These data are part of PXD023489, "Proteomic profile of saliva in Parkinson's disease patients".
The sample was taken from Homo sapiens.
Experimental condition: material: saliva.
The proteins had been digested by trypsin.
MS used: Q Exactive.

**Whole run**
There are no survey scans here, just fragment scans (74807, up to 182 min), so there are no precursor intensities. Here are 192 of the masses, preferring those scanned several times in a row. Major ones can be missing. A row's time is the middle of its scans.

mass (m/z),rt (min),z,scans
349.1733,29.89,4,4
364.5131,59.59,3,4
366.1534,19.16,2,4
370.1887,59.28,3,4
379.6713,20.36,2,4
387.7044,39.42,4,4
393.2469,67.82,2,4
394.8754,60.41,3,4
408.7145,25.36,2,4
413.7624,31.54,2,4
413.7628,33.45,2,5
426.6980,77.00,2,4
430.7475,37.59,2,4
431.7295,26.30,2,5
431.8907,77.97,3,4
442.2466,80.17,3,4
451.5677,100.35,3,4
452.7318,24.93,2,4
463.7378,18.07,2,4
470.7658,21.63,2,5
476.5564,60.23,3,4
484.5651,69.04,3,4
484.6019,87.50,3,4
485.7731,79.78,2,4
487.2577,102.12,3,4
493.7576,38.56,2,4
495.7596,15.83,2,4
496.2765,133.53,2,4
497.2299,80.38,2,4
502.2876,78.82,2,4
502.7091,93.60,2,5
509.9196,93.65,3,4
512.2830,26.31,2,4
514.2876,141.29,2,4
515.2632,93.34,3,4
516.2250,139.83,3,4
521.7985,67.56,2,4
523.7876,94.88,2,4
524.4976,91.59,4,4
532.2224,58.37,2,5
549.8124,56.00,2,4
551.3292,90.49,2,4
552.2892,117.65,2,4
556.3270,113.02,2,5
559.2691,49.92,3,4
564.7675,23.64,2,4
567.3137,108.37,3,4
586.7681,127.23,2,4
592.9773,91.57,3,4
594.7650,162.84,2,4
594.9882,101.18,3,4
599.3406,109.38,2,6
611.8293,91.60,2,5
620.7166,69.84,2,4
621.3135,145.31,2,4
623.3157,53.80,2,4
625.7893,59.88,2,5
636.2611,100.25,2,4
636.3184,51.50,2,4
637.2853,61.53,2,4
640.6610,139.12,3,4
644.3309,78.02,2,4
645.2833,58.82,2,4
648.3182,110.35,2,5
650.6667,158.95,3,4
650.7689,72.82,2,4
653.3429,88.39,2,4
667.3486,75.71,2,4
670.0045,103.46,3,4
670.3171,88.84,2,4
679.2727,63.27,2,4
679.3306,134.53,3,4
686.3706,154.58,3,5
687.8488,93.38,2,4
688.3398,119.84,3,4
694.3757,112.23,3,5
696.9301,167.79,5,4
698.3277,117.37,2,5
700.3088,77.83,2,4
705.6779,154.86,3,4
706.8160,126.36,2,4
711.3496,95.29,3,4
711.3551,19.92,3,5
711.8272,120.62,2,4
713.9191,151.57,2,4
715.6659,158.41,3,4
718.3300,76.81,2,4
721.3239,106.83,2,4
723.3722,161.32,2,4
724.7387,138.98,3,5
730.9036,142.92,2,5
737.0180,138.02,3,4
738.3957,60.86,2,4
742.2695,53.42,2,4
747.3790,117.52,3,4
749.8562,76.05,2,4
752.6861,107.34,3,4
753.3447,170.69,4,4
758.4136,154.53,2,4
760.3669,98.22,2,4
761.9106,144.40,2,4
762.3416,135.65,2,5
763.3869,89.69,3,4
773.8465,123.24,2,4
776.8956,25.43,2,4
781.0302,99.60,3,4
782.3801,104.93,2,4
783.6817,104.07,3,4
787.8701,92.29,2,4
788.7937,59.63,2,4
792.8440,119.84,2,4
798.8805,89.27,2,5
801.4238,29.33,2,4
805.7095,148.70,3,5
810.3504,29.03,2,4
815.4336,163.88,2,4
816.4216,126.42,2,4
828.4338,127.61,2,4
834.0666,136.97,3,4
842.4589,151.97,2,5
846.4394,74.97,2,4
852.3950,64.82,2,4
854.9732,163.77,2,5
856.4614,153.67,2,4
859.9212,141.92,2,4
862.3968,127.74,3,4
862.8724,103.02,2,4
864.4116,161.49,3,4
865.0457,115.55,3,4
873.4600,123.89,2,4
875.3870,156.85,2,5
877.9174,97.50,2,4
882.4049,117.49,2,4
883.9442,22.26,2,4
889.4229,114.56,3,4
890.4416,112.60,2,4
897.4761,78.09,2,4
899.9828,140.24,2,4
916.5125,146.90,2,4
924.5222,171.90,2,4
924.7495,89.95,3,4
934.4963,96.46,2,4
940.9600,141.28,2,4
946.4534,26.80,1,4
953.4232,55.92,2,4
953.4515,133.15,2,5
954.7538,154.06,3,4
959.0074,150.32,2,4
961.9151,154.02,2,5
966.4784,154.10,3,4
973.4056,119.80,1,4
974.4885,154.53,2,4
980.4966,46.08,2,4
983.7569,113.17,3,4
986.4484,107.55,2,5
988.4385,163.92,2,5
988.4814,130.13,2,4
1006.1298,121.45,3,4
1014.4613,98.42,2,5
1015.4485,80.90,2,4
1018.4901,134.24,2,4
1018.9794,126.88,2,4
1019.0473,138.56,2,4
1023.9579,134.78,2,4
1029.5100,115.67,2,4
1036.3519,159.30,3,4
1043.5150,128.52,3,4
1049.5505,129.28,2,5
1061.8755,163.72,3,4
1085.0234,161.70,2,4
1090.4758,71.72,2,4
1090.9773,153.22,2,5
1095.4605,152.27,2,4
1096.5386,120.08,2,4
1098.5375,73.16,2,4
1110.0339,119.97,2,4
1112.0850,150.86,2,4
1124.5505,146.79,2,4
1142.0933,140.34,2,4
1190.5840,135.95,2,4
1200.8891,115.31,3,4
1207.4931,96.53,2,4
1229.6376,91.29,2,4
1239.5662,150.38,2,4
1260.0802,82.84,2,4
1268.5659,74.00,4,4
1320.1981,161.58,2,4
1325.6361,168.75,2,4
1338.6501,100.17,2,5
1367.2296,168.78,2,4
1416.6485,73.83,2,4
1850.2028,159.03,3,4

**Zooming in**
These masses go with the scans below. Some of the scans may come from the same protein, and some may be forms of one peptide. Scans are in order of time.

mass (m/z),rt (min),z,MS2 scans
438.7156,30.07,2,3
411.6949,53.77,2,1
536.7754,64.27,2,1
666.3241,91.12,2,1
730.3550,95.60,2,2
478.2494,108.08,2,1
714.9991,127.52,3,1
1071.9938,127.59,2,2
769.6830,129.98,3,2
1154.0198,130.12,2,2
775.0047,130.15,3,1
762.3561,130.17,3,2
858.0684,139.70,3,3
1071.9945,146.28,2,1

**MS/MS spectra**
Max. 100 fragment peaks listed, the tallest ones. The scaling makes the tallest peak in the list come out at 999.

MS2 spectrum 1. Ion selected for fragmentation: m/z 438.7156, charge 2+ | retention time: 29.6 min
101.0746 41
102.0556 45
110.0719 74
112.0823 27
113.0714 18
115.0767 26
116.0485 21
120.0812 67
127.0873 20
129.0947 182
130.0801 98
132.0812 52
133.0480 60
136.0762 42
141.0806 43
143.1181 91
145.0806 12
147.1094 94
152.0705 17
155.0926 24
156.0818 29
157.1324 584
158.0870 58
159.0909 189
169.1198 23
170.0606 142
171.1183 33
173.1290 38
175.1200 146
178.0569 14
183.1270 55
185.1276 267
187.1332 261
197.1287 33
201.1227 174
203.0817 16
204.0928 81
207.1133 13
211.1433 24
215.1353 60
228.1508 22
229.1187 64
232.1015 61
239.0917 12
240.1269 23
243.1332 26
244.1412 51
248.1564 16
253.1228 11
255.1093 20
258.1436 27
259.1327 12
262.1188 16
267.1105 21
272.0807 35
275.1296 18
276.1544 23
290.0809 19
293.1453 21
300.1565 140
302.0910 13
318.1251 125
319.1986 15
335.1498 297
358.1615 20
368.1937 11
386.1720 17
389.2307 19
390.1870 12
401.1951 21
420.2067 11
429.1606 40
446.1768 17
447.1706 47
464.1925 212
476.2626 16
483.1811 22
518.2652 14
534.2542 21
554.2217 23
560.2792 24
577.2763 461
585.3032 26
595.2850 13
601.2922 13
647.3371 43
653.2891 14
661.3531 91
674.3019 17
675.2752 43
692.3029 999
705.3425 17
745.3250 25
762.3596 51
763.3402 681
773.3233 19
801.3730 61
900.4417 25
Fragment ions:
* 175.12 = y_1
* 335.15 = y_2
* 464.19 = y_3
* 577.28 = y_4
* 692.30 = y_5
* 763.34 = y_6
* 185.13 = b_2
* 300.16 = b_3
* 318.13 = y_2-NH3
* 446.18 = y_3-H2O
* 447.17 = y_3-NH3
* 675.28 = y_5-NH3
* 745.33 = y_6-H2O
* 157.13 = a_2
* 201.12 = internal-DI-CO
* 229.12 = internal-DI
* 243.13 = internal-IE
* 290.08 = internal-EC(cam)
* 358.16 = internal-DIE
* 102.06 = immonium E
Putative peptide: LADIEC(cam)R, very high, 99%
From: Mucin-5B (MUC5B, Q9HC84)

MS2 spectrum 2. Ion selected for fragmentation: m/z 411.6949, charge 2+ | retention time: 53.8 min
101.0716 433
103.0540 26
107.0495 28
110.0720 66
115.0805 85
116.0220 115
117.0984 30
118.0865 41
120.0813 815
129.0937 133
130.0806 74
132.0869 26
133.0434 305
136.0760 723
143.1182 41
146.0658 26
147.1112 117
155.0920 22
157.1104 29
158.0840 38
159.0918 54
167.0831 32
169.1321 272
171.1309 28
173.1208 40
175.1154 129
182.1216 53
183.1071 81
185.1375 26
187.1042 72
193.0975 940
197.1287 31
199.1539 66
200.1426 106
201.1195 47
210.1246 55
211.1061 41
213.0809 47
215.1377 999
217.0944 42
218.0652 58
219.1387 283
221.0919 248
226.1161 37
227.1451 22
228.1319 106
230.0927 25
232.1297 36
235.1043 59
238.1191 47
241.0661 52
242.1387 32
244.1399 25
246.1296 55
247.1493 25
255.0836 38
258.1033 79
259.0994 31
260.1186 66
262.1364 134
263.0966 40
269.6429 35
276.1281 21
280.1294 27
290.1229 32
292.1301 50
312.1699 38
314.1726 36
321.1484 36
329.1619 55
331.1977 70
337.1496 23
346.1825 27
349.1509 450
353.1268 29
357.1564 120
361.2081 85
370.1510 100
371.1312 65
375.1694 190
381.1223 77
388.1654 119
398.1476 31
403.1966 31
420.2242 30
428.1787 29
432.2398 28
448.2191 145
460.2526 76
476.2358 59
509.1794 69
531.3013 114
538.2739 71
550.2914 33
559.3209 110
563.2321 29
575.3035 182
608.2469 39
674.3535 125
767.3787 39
Fragment ions:
* 118.09 = y_1
* 215.14 = y_2
* 375.17 = y_3
* 221.09 = b_2
* 349.15 = b_3
* 448.22 = b_4
* 608.25 = b_5
* 197.13 = y_2-H2O
* 357.16 = y_3-H2O
* 193.10 = a_2
* 420.22 = a_4
* 388.17 = internal-QVC(cam)
* 101.07 = immonium Q
* 133.04 = immonium C(cam)
* 136.08 = immonium Y
Putative peptide: GYQVC(cam)PV, high, 95%
From: Mucin-5B (MUC5B, Q9HC84)

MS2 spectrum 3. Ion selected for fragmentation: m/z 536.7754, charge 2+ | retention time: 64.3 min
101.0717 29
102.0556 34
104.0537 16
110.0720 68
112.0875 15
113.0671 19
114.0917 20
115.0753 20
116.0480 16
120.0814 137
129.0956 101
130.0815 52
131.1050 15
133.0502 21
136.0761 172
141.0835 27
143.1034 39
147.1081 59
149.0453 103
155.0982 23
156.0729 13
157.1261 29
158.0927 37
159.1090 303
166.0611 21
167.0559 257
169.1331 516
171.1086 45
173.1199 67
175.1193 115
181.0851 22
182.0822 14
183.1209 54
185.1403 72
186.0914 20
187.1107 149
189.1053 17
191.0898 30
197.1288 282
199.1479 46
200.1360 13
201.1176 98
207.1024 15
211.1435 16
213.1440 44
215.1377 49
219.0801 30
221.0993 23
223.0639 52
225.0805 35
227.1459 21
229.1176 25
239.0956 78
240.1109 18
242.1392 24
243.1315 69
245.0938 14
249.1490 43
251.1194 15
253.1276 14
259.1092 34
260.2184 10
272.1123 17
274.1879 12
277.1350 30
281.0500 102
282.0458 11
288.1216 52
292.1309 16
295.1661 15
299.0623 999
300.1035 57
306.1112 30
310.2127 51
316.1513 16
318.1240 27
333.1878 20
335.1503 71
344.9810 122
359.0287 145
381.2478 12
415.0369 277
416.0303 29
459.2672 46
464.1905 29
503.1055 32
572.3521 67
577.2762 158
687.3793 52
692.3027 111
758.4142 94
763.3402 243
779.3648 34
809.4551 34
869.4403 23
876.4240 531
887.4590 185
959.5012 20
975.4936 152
Compared with scan 1, the neutral mass is about 196.12 Da heavier. Shared peaks include scan 1's y_1, y_2, y_3, y_4, y_5 and y_6. Moved by the same mass: that scan's b_2 to 381.25 (b_4 here).
Fragment ions:
* 175.12 = y_1
* 335.15 = y_2
* 464.19 = y_3
* 577.28 = y_4
* 692.30 = y_5
* 763.34 = y_6
* 876.42 = y_7
* 975.49 = y_8
* 197.13 = b_2
* 310.21 = b_3
* 381.25 = b_4
* 158.09 = y_1-NH3
* 318.12 = y_2-NH3
* 169.13 = a_2
* 102.06 = immonium E
* 112.09 = immonium R-NH3
Putative peptide: PVLADIEC(cam)R, very high, 99%
From: Mucin-5B (MUC5B, Q9HC84)

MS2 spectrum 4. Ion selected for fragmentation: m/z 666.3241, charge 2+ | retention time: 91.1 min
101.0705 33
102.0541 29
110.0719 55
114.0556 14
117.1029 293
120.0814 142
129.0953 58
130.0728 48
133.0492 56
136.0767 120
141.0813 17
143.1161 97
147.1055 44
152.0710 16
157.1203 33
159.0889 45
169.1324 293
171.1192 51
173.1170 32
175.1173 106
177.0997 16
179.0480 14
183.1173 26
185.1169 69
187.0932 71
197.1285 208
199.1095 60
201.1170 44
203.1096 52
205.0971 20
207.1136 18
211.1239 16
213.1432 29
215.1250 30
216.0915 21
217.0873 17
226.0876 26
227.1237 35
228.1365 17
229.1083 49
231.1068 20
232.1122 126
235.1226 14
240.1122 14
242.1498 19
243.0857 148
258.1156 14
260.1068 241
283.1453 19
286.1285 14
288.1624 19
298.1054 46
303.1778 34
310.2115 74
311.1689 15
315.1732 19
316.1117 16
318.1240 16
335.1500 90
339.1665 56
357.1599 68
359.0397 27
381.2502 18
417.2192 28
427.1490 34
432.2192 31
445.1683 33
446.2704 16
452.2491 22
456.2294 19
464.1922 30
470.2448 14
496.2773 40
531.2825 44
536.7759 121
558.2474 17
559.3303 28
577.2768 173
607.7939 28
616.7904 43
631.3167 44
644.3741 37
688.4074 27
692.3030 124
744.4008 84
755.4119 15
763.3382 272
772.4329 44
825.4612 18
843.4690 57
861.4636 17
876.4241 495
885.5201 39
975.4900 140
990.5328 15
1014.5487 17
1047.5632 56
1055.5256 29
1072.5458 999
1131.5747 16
Relative to scan 3, this peptide measures about 259.10 Da heavier. Shared peaks include that scan's y_1, y_2, y_3, y_4, y_5, y_6, y_7 and y_8. Shifted by that mass: that scan's b_2 to 456.23 (b_4 here).
Fragment ions:
* 175.12 = y_1
* 335.15 = y_2
* 464.19 = y_3
* 577.28 = y_4
* 692.30 = y_5
* 763.34 = y_6
* 876.42 = y_7
* 975.49 = y_8
* 1072.55 = y_9
* 536.78 = y_9^2
* 616.79 = y_10^2
* 260.11 = b_2
* 357.16 = b_3
* 456.23 = b_4
* 318.12 = y_2-NH3
* 1055.53 = y_9-NH3
* 607.79 = y_10-H2O^2
* 232.11 = a_2
* 169.13 = internal-PV-CO
* 197.13 = internal-PV
* 310.21 = internal-PVL
* 381.25 = internal-PVLA
* 470.24 = internal-C(cam)PVL
* 496.28 = internal-PVLAD
* 102.05 = immonium E
Putative peptide: VC(cam)PVLADIEC(cam)R, very high, 99%
From: Mucin-5B (MUC5B, Q9HC84)

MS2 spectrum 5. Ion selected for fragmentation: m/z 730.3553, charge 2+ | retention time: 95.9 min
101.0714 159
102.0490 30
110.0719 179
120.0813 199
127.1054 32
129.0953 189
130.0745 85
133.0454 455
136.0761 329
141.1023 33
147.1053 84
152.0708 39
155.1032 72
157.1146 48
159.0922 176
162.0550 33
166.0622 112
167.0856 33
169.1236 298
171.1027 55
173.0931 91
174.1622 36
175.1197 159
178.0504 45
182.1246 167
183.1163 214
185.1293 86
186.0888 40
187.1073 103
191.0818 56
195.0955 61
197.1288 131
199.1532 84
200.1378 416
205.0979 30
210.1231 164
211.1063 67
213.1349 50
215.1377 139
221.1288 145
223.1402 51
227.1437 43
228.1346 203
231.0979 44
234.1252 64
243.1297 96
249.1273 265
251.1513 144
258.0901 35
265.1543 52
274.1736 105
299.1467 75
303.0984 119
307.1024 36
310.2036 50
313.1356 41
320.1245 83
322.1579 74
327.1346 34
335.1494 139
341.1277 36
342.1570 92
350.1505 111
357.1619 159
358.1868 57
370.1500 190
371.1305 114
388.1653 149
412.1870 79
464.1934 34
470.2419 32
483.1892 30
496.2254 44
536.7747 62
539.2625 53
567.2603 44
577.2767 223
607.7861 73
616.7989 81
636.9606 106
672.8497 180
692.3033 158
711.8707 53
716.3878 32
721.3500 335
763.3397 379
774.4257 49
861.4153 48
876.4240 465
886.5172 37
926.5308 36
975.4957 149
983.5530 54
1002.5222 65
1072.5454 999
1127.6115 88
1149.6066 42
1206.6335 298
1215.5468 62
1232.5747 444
Compared with scan 4, the neutral mass is about 128.06 Da heavier. The peaks in common include that scan's y_3, y_4, y_5, y_6, y_7, y_8, y_9 and y_9^2. Moved by the same mass: scan 4's b_2 to 388.17 (b_3 here).
Fragment ions:
* 175.12 = y_1
* 335.15 = y_2
* 464.19 = y_3
* 577.28 = y_4
* 692.30 = y_5
* 763.34 = y_6
* 876.42 = y_7
* 975.50 = y_8
* 1072.55 = y_9
* 536.77 = y_9^2
* 1232.57 = y_10
* 228.13 = b_2
* 388.17 = b_3
* 1215.55 = y_10-NH3
* 607.79 = y_10-H2O^2
* 210.12 = b_2-H2O
* 211.11 = b_2-NH3
* 567.26 = b_5-NH3
* 101.07 = a_1
* 200.14 = a_2
* 721.35 = prec-H2O^2
* 185.13 = internal-LA
* 197.13 = internal-PV
* 258.09 = internal-C(cam)P
* 357.16 = internal-VC(cam)P
* 470.24 = internal-C(cam)PVL
Putative peptide: QVC(cam)PVLADIEC(cam)R, very high, 99%
From: Mucin-5B (MUC5B, Q9HC84)

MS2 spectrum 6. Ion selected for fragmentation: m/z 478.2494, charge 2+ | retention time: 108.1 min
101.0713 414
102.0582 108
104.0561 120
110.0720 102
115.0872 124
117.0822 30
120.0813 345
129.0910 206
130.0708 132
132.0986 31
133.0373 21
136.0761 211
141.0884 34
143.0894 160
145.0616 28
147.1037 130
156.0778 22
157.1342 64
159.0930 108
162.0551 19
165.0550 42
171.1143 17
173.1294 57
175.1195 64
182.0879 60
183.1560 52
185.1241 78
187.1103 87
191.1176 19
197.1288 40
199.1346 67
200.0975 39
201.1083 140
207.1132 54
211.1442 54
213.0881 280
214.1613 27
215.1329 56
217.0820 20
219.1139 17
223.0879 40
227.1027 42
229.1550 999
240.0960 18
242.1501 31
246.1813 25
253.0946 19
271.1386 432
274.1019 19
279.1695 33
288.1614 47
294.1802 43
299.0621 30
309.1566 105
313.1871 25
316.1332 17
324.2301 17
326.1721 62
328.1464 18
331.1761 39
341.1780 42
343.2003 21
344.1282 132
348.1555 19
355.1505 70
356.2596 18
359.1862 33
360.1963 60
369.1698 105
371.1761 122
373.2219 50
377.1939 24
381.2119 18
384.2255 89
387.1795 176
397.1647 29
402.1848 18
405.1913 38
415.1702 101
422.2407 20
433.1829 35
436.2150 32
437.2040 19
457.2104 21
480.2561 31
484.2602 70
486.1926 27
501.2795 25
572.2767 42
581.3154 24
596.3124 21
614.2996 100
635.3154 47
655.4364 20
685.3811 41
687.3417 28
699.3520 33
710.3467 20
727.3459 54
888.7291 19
Fragment ions:
* 229.16 = y_2
* 360.20 = y_3
* 572.28 = y_5
* 271.14 = b_3
* 384.23 = b_4
* 727.35 = b_7
* 211.14 = y_2-H2O
* 457.21 = y_4-H2O
* 115.09 = a_2
* 699.35 = a_7
* 313.19 = internal-AQL
* 326.17 = internal-LPD
* 344.13 = internal-PDM
* 101.07 = immonium Q
Putative peptide: AAQLPDMPL, high, 95%
From: Mucin-5B (MUC5B, Q9HC84)

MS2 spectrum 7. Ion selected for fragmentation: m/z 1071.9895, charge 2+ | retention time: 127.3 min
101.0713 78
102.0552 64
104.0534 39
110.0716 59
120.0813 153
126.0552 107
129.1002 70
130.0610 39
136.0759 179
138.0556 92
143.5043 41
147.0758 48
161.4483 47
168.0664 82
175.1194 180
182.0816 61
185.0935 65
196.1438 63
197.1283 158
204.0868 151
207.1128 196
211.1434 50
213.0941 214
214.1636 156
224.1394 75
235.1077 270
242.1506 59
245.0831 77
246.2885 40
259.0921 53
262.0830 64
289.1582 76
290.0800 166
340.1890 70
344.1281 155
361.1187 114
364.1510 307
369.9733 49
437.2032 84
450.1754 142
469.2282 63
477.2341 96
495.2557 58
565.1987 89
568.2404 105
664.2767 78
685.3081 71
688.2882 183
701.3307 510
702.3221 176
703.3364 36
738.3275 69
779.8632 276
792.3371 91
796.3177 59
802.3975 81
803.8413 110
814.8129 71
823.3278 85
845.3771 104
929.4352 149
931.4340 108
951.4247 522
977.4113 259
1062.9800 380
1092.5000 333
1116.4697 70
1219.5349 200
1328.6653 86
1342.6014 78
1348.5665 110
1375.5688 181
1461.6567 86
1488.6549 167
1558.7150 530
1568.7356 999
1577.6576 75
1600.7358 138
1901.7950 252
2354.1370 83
Fragment ions:
* 175.12 = y_1
* 450.18 = y_3
* 565.20 = y_4
* 664.28 = y_5
* 792.34 = y_6
* 977.41 = y_8
* 1219.53 = y_10
* 1348.57 = y_11
* 1461.66 = y_12
* 1558.72 = y_13
* 779.86 = y_13^2
* 845.38 = y_14^2
* 951.42 = y_16^2
* 242.15 = b_2
* 224.14 = b_2-H2O
* 437.20 = b_4-NH3
* 568.24 = b_5-NH3
* 101.07 = a_1
* 1062.98 = prec-H2O^2
* 340.19 = internal-PLE
* 344.13 = internal-PDM
* 469.23 = internal-PLEE
* 102.06 = immonium E
* 104.05 = immonium M
Putative peptide: QLPDMPLEELGQQVDC(cam)DR, very high, 99%
From: Mucin-5B (MUC5B, Q9HC84)

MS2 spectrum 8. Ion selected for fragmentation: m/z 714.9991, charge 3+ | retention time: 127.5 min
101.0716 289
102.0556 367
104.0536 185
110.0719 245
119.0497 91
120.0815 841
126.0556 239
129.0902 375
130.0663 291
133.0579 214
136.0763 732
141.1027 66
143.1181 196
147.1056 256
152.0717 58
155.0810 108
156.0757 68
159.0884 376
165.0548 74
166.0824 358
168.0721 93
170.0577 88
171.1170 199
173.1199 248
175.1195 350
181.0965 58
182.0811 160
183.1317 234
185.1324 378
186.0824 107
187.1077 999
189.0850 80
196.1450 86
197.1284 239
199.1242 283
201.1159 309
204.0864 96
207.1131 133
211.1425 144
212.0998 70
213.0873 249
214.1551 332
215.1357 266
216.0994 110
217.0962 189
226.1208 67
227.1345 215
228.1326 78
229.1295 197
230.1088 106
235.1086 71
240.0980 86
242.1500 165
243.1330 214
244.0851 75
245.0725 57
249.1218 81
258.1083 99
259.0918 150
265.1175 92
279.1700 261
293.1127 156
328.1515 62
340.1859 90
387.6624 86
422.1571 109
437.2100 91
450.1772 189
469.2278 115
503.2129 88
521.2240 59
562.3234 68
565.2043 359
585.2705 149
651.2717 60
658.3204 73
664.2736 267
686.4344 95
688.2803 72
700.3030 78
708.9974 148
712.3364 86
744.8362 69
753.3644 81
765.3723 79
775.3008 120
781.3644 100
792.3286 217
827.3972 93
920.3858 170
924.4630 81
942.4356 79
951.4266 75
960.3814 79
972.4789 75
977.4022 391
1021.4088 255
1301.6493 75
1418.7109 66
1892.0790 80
Same neutral mass as scan 7, at another charge and at about the same time. Recurring here: that scan's b_2, y_1, y_3, y_4, y_5, y_6 and y_16^2.
Fragment ions:
* 175.12 = y_1
* 450.18 = y_3
* 565.20 = y_4
* 664.27 = y_5
* 792.33 = y_6
* 920.39 = y_7
* 951.43 = y_16^2
* 242.15 = b_2
* 585.27 = b_5
* 775.30 = y_6-NH3
* 387.66 = y_6-H2O^2
* 960.38 = y_8-NH3
* 101.07 = a_1
* 214.16 = a_2
* 709.00 = prec-H2O^3
* 340.19 = internal-PLE
* 469.23 = internal-PLEE
* 102.06 = immonium E
* 104.05 = immonium M
Putative peptide: QLPDMPLEELGQQVDC(cam)DR, very high, 99%
From: Mucin-5B (MUC5B, Q9HC84)

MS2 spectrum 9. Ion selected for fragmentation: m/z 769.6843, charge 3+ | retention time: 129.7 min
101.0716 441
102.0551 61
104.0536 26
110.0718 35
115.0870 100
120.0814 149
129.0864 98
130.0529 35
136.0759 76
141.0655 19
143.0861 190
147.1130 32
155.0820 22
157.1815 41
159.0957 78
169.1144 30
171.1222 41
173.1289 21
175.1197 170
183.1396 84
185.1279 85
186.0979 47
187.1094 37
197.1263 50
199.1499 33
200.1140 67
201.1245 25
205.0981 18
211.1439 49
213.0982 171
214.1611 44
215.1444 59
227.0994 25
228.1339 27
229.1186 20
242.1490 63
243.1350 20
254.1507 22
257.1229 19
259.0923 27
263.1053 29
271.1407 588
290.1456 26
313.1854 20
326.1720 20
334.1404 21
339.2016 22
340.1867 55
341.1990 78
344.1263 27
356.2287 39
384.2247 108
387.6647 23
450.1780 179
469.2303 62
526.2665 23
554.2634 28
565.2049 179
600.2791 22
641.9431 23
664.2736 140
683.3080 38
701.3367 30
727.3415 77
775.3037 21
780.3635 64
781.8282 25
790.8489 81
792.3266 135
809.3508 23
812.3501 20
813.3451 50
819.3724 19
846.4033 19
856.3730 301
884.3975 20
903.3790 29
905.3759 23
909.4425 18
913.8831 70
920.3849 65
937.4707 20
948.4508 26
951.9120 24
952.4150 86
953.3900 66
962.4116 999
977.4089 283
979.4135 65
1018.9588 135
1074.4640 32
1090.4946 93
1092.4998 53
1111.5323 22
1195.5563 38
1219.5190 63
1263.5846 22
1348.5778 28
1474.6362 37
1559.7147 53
Relative to scan 8, this peptide measures about 164.06 Da heavier. Recurring here: scan 8's y_1, y_3, y_4, y_5, y_6 and y_7.
Fragment ions:
* 175.12 = y_1
* 290.15 = y_2
* 450.18 = y_3
* 565.20 = y_4
* 664.27 = y_5
* 792.33 = y_6
* 920.38 = y_7
* 977.41 = y_8
* 1090.49 = y_9
* 1219.52 = y_10
* 790.85 = y_13^2
* 856.37 = y_14^2
* 913.88 = y_15^2
* 962.41 = y_16^2
* 1018.96 = y_17^2
* 271.14 = b_3
* 384.22 = b_4
* 727.34 = b_7
* 937.47 = b_9
* 775.30 = y_6-NH3
* 387.66 = y_6-H2O^2
* 903.38 = y_7-NH3
* 905.38 = y_15-NH3^2
* 953.39 = y_16-H2O^2
* 1074.46 = y_18-NH3^2
* 115.09 = a_2
* 356.23 = a_4
* 211.14 = internal-LP
* 228.13 = internal-QV
* 242.15 = internal-QL
* 243.14 = internal-EL
* 257.12 = internal-QQ
* 313.19 = internal-AQL
* 326.17 = internal-LPD
* 339.20 = internal-QLP
* 344.13 = internal-PDM
* 554.26 = internal-PDMPL
* 101.07 = immonium Q
* 102.06 = immonium E
* 104.05 = immonium M
Putative peptide: AAQLPDMPLEELGQQVDC(cam)DR and a sodium ion in place of a proton (+21.982 Da), position not fixed by the fragments, high, 90%
From: Mucin-5B (MUC5B, Q9HC84)

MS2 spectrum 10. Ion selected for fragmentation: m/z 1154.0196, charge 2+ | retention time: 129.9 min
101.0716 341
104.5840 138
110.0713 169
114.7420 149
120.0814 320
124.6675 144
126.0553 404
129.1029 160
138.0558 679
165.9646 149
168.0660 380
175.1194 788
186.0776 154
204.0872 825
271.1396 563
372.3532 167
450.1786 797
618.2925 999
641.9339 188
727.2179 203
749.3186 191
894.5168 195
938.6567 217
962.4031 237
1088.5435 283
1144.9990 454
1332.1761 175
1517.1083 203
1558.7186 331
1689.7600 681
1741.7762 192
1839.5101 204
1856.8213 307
Fragment ions:
* 175.12 = y_1
* 450.18 = y_3
* 1558.72 = y_13
* 1689.76 = y_14
* 962.40 = y_16^2
* 271.14 = b_3
* 618.29 = b_6
* 749.32 = b_7
* 1145.00 = prec-H2O^2
* 101.07 = immonium Q
Putative peptide: AAQLPDMPLEELGQQVDC(cam)DR, carrying a sodium ion in place of a proton (+21.982 Da) at an undetermined site, low, 40%
From: Mucin-5B (MUC5B, Q9HC84), if the peptide is right

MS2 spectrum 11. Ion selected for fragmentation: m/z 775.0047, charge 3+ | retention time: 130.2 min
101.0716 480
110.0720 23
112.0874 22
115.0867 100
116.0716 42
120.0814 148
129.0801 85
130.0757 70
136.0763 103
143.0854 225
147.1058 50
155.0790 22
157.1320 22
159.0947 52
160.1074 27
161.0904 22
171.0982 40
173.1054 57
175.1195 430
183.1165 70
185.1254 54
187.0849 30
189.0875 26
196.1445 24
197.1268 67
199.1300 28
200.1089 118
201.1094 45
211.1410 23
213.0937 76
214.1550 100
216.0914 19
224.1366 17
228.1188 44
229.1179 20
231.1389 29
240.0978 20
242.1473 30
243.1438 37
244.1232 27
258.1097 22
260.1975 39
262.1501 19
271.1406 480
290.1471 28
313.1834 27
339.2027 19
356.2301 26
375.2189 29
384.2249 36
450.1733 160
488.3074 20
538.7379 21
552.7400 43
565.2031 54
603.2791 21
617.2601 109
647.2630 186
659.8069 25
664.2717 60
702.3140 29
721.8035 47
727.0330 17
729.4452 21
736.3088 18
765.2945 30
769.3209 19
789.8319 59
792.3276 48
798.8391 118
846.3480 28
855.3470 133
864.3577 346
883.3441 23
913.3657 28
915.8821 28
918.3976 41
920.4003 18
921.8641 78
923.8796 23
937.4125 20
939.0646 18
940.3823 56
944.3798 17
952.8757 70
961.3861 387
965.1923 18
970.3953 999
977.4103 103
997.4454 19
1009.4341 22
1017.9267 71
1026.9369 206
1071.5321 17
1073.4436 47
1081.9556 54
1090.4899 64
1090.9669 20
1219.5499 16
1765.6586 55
Relative to scan 9, this peptide measures about 15.96 Da heavier. Recurring here: scan 9's y_2, y_3, y_4, y_5, y_6, y_7, y_8 and y_9. Shifted by that mass, divided by the ion's charge: that scan's y_13^2 to 798.84, y_14^2 to 864.36, y_15^2 to 921.86, y_16^2 to 970.40, y_17^2 to 1026.94.
Fragment ions:
* 175.12 = y_1
* 290.15 = y_2
* 450.17 = y_3
* 565.20 = y_4
* 664.27 = y_5
* 792.33 = y_6
* 920.40 = y_7
* 977.41 = y_8
* 1090.49 = y_9
* 1219.55 = y_10
* 798.84 = y_13^2
* 864.36 = y_14^2
* 921.86 = y_15^2
* 970.40 = y_16^2
* 1026.94 = y_17^2
* 1090.97 = y_18^2
* 271.14 = b_3
* 384.22 = b_4
* 789.83 = y_13-H2O^2
* 855.35 = y_14-H2O^2
* 913.37 = y_15-NH3^2
* 961.39 = y_16-H2O^2
* 1017.93 = y_17-H2O^2
* 1081.96 = y_18-H2O^2
* 115.09 = a_2
* 243.14 = a_3
* 356.23 = a_4
* 769.32 = prec-NH3^3
* 339.20 = internal-QLP
* 101.07 = immonium Q
* 112.09 = immonium R-NH3
Putative peptide: AAQLPDMPLEELGQQVDC(cam)DR with a calcium ion in place of two protons (+37.947 Da); the site is not settled, high, 90%
From: Mucin-5B (MUC5B, Q9HC84)

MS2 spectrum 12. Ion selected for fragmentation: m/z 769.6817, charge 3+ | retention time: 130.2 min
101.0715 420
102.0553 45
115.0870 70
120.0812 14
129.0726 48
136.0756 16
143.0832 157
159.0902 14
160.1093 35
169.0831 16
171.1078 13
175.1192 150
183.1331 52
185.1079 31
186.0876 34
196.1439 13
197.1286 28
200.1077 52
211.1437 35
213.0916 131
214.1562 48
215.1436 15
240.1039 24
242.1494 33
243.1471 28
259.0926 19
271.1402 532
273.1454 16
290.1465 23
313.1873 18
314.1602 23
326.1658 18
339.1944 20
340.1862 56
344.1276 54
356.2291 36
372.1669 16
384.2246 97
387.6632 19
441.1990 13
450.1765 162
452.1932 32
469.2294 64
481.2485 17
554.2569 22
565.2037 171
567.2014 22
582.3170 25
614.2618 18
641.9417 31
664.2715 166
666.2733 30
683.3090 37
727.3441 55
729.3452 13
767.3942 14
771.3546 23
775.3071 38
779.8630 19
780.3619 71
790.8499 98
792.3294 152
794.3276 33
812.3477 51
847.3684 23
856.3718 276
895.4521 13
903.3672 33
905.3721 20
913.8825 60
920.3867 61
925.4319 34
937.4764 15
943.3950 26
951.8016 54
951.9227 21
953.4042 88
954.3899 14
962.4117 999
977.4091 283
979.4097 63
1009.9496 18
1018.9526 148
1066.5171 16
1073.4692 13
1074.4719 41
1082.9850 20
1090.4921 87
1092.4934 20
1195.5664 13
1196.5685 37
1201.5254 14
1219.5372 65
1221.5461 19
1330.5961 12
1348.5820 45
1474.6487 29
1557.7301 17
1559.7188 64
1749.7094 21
Fragment ions: none
Putative peptide: no peptide assigned

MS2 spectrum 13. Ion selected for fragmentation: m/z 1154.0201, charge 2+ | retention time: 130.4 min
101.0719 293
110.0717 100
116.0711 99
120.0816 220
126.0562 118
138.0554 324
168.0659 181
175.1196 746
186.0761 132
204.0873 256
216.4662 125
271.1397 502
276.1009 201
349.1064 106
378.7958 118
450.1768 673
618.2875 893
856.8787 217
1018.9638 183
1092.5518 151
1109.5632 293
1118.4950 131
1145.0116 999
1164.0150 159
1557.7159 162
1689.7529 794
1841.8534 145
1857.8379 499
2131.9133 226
Fragment ions:
* 175.12 = y_1
* 450.18 = y_3
* 1689.75 = y_14
* 1018.96 = y_17^2
* 1118.50 = y_19^2
* 271.14 = b_3
* 618.29 = b_6
* 1857.84 = b_17
* 1145.01 = prec-H2O^2
* 101.07 = immonium Q
Putative peptide: AAQLPDMPLEELGQQVDC(cam)DR plus a sodium ion in place of a proton (+21.982 Da), site not determined, low, 40%
From: Mucin-5B (MUC5B, Q9HC84), if the peptide is right

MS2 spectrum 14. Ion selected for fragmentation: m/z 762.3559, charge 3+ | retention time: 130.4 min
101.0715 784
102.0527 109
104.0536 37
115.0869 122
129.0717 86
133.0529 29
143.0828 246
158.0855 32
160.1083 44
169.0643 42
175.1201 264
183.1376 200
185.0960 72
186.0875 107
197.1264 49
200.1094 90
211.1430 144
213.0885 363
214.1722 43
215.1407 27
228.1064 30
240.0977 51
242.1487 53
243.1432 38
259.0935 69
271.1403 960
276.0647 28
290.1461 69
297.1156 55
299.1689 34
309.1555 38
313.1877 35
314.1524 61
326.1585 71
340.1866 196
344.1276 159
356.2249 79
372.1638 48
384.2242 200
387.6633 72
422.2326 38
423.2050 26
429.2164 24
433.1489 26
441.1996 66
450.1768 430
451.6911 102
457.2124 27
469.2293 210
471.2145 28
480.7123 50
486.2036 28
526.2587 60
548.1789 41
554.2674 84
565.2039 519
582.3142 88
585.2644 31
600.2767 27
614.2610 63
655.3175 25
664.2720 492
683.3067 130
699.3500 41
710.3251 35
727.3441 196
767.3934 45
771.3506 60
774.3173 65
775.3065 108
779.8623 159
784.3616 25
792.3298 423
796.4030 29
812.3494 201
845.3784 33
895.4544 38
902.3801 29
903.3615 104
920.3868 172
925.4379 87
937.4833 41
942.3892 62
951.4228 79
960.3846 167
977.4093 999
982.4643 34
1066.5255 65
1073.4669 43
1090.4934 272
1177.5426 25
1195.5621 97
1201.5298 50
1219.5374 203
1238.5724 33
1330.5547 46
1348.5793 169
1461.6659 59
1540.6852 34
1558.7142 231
Compared with scan 9, this peptide measures about 21.99 Da lighter. The peaks in common include that scan's y_3, y_4, y_5, y_6, y_7, y_8, y_9 and y_10. Moved by the same mass, divided by the ion's charge: scan 9's y_13^2 to 779.86, y_14^2 to 845.38, y_16^2 to 951.42.
Fragment ions:
* 175.12 = y_1
* 290.15 = y_2
* 450.18 = y_3
* 565.20 = y_4
* 664.27 = y_5
* 792.33 = y_6
* 920.39 = y_7
* 977.41 = y_8
* 1090.49 = y_9
* 1219.54 = y_10
* 1348.58 = y_11
* 1461.67 = y_12
* 1558.71 = y_13
* 779.86 = y_13^2
* 845.38 = y_14^2
* 951.42 = y_16^2
* 143.08 = b_2
* 271.14 = b_3
* 384.22 = b_4
* 727.34 = b_7
* 937.48 = b_9
* 1066.53 = b_10
* 1195.56 = b_11
* 433.15 = y_3-NH3
* 548.18 = y_4-NH3
* 774.32 = y_6-H2O
* 775.31 = y_6-NH3
* 387.66 = y_6-H2O^2
* 902.38 = y_7-H2O
* 903.36 = y_7-NH3
* 451.69 = y_7-H2O^2
* 960.38 = y_8-NH3
* 1073.47 = y_9-NH3
* 1201.53 = y_10-H2O
* 771.35 = y_13-NH3^2
* 710.33 = b_7-NH3
* 115.09 = a_2
* 243.14 = a_3
* 699.35 = a_7
* 186.09 = internal-GQ
* 211.14 = internal-LP
* 213.09 = internal-PD
* 242.15 = internal-QL
* 259.09 = internal-EE
* 276.06 = internal-DC(cam)
* 299.17 = internal-LGQ
* 313.19 = internal-AQL
* 340.19 = internal-PLE
* 344.13 = internal-PDM
* 457.21 = internal-LPDM
* 469.23 = internal-PLEE
* 554.27 = internal-PDMPL
* 582.31 = internal-PLEEL
* 683.31 = internal-PDMPLE
* 101.07 = immonium Q
* 104.05 = immonium M
Putative peptide: AAQLPDMPLEELGQQVDC(cam)DR, very high, 99%
From: Mucin-5B (MUC5B, Q9HC84)

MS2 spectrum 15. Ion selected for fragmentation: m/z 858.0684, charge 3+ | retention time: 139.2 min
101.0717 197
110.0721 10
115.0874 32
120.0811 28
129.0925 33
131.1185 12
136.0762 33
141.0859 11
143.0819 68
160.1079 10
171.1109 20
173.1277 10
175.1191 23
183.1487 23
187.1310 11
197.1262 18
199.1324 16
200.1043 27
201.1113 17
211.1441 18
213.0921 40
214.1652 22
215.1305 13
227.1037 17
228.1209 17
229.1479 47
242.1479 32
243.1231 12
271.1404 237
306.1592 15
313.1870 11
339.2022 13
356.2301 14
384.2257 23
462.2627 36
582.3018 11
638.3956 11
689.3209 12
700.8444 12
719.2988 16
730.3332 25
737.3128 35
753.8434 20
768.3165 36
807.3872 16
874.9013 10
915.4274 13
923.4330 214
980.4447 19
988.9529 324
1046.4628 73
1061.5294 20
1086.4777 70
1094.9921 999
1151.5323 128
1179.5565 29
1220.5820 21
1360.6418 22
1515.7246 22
Relative to scan 14, this peptide measures about 287.14 Da heavier. The peaks in common include scan 14's b_2, b_3, b_4 and y_1. Moved by the same mass, divided by the ion's charge: scan 14's y_3 to 737.31 (y_5 here), y_13^2 to 923.43 (y_15^2 here), y_14^2 to 988.95 (y_16^2 here), y_16^2 to 1094.99 (y_18^2 here).
Fragment ions:
* 175.12 = y_1
* 306.16 = y_2
* 462.26 = y_3
* 737.31 = y_5
* 689.32 = y_11^2
* 753.84 = y_12^2
* 874.90 = y_14^2
* 923.43 = y_15^2
* 988.95 = y_16^2
* 1046.46 = y_17^2
* 1094.99 = y_18^2
* 1151.53 = y_19^2
* 143.08 = b_2
* 271.14 = b_3
* 384.23 = b_4
* 980.44 = y_16-NH3^2
* 1086.48 = y_18-NH3^2
* 115.09 = a_2
* 356.23 = a_4
* 171.11 = internal-LG
* 183.15 = internal-LP-CO
* 200.10 = internal-AQ
* 211.14 = internal-LP
* 242.15 = internal-QL
* 313.19 = internal-AQL
* 339.20 = internal-QLP
* 101.07 = immonium Q
Putative peptide: AAQLPDMPLEELGQQVDC(cam)DRMR, very high, 99%
From: Mucin-5B (MUC5B, Q9HC84)

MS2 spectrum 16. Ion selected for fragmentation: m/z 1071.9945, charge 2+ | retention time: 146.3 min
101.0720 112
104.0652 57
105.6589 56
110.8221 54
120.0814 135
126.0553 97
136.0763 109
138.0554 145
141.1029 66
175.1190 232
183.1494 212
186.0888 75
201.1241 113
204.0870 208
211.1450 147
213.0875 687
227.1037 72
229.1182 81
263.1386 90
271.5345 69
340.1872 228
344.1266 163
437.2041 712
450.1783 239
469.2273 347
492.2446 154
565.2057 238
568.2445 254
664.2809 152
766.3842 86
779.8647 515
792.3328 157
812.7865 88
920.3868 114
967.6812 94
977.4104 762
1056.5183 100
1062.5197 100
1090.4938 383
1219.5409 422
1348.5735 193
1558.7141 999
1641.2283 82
The same neutral mass as scan 8, at another charge, but 19 min later. Shared peaks include that scan's y_1, y_3, y_4, y_5, y_6 and y_7.
Fragment ions:
* 175.12 = y_1
* 450.18 = y_3
* 565.21 = y_4
* 664.28 = y_5
* 792.33 = y_6
* 920.39 = y_7
* 977.41 = y_8
* 1090.49 = y_9
* 1219.54 = y_10
* 1348.57 = y_11
* 1558.71 = y_13
* 779.86 = y_13^2
* 437.20 = b_4-NH3
* 568.24 = b_5-NH3
* 101.07 = a_1
* 183.15 = internal-LP-CO
* 186.09 = internal-GQ
* 211.15 = internal-LP
* 213.09 = internal-PD
* 340.19 = internal-PLE
* 344.13 = internal-PDM
* 469.23 = internal-PLEE
Putative peptide: QLPDMPLEELGQQVDC(cam)DR, very high, 99%
From: Mucin-5B (MUC5B, Q9HC84)

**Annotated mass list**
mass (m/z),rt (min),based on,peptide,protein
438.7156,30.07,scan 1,LADIEC(cam)R,MUC5B
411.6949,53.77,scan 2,GYQVC(cam)PV,MUC5B
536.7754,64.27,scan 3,PVLADIEC(cam)R,MUC5B
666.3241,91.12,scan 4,VC(cam)PVLADIEC(cam)R,MUC5B
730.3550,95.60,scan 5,QVC(cam)PVLADIEC(cam)R,MUC5B
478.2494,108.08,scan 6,AAQLPDMPL,MUC5B
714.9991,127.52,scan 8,QLPDMPLEELGQQVDC(cam)DR,MUC5B
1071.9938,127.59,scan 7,QLPDMPLEELGQQVDC(cam)DR,MUC5B
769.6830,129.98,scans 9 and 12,"AAQLPDMPLEELGQQVDC(cam)DR and a sodium ion in place of a proton (+21.982 Da), position not fixed by the fragments",MUC5B
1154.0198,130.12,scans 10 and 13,AAQLPDMPLEELGQQVDC(cam)DR + a sodium ion in place of a proton (+21.982 Da) (site open) (only a guess),"MUC5B, if the peptide is right"
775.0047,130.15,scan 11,AAQLPDMPLEELGQQVDC(cam)DR with a calcium ion in place of two protons (+37.947 Da) (unlocalised),MUC5B
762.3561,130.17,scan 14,AAQLPDMPLEELGQQVDC(cam)DR,MUC5B
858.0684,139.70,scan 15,AAQLPDMPLEELGQQVDC(cam)DRMR,MUC5B
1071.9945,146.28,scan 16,QLPDMPLEELGQQVDC(cam)DR,MUC5B

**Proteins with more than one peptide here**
- Scans 1, 2, 3, 4, 5, 6, 7, 8, 9, 11, 14, 15 and 16: 9 peptides of Mucin-5B (MUC5B, Q9HC84). These scans cover residues 1368-1403 of its 5762 residues. Scans 10 and 13 may belong here too.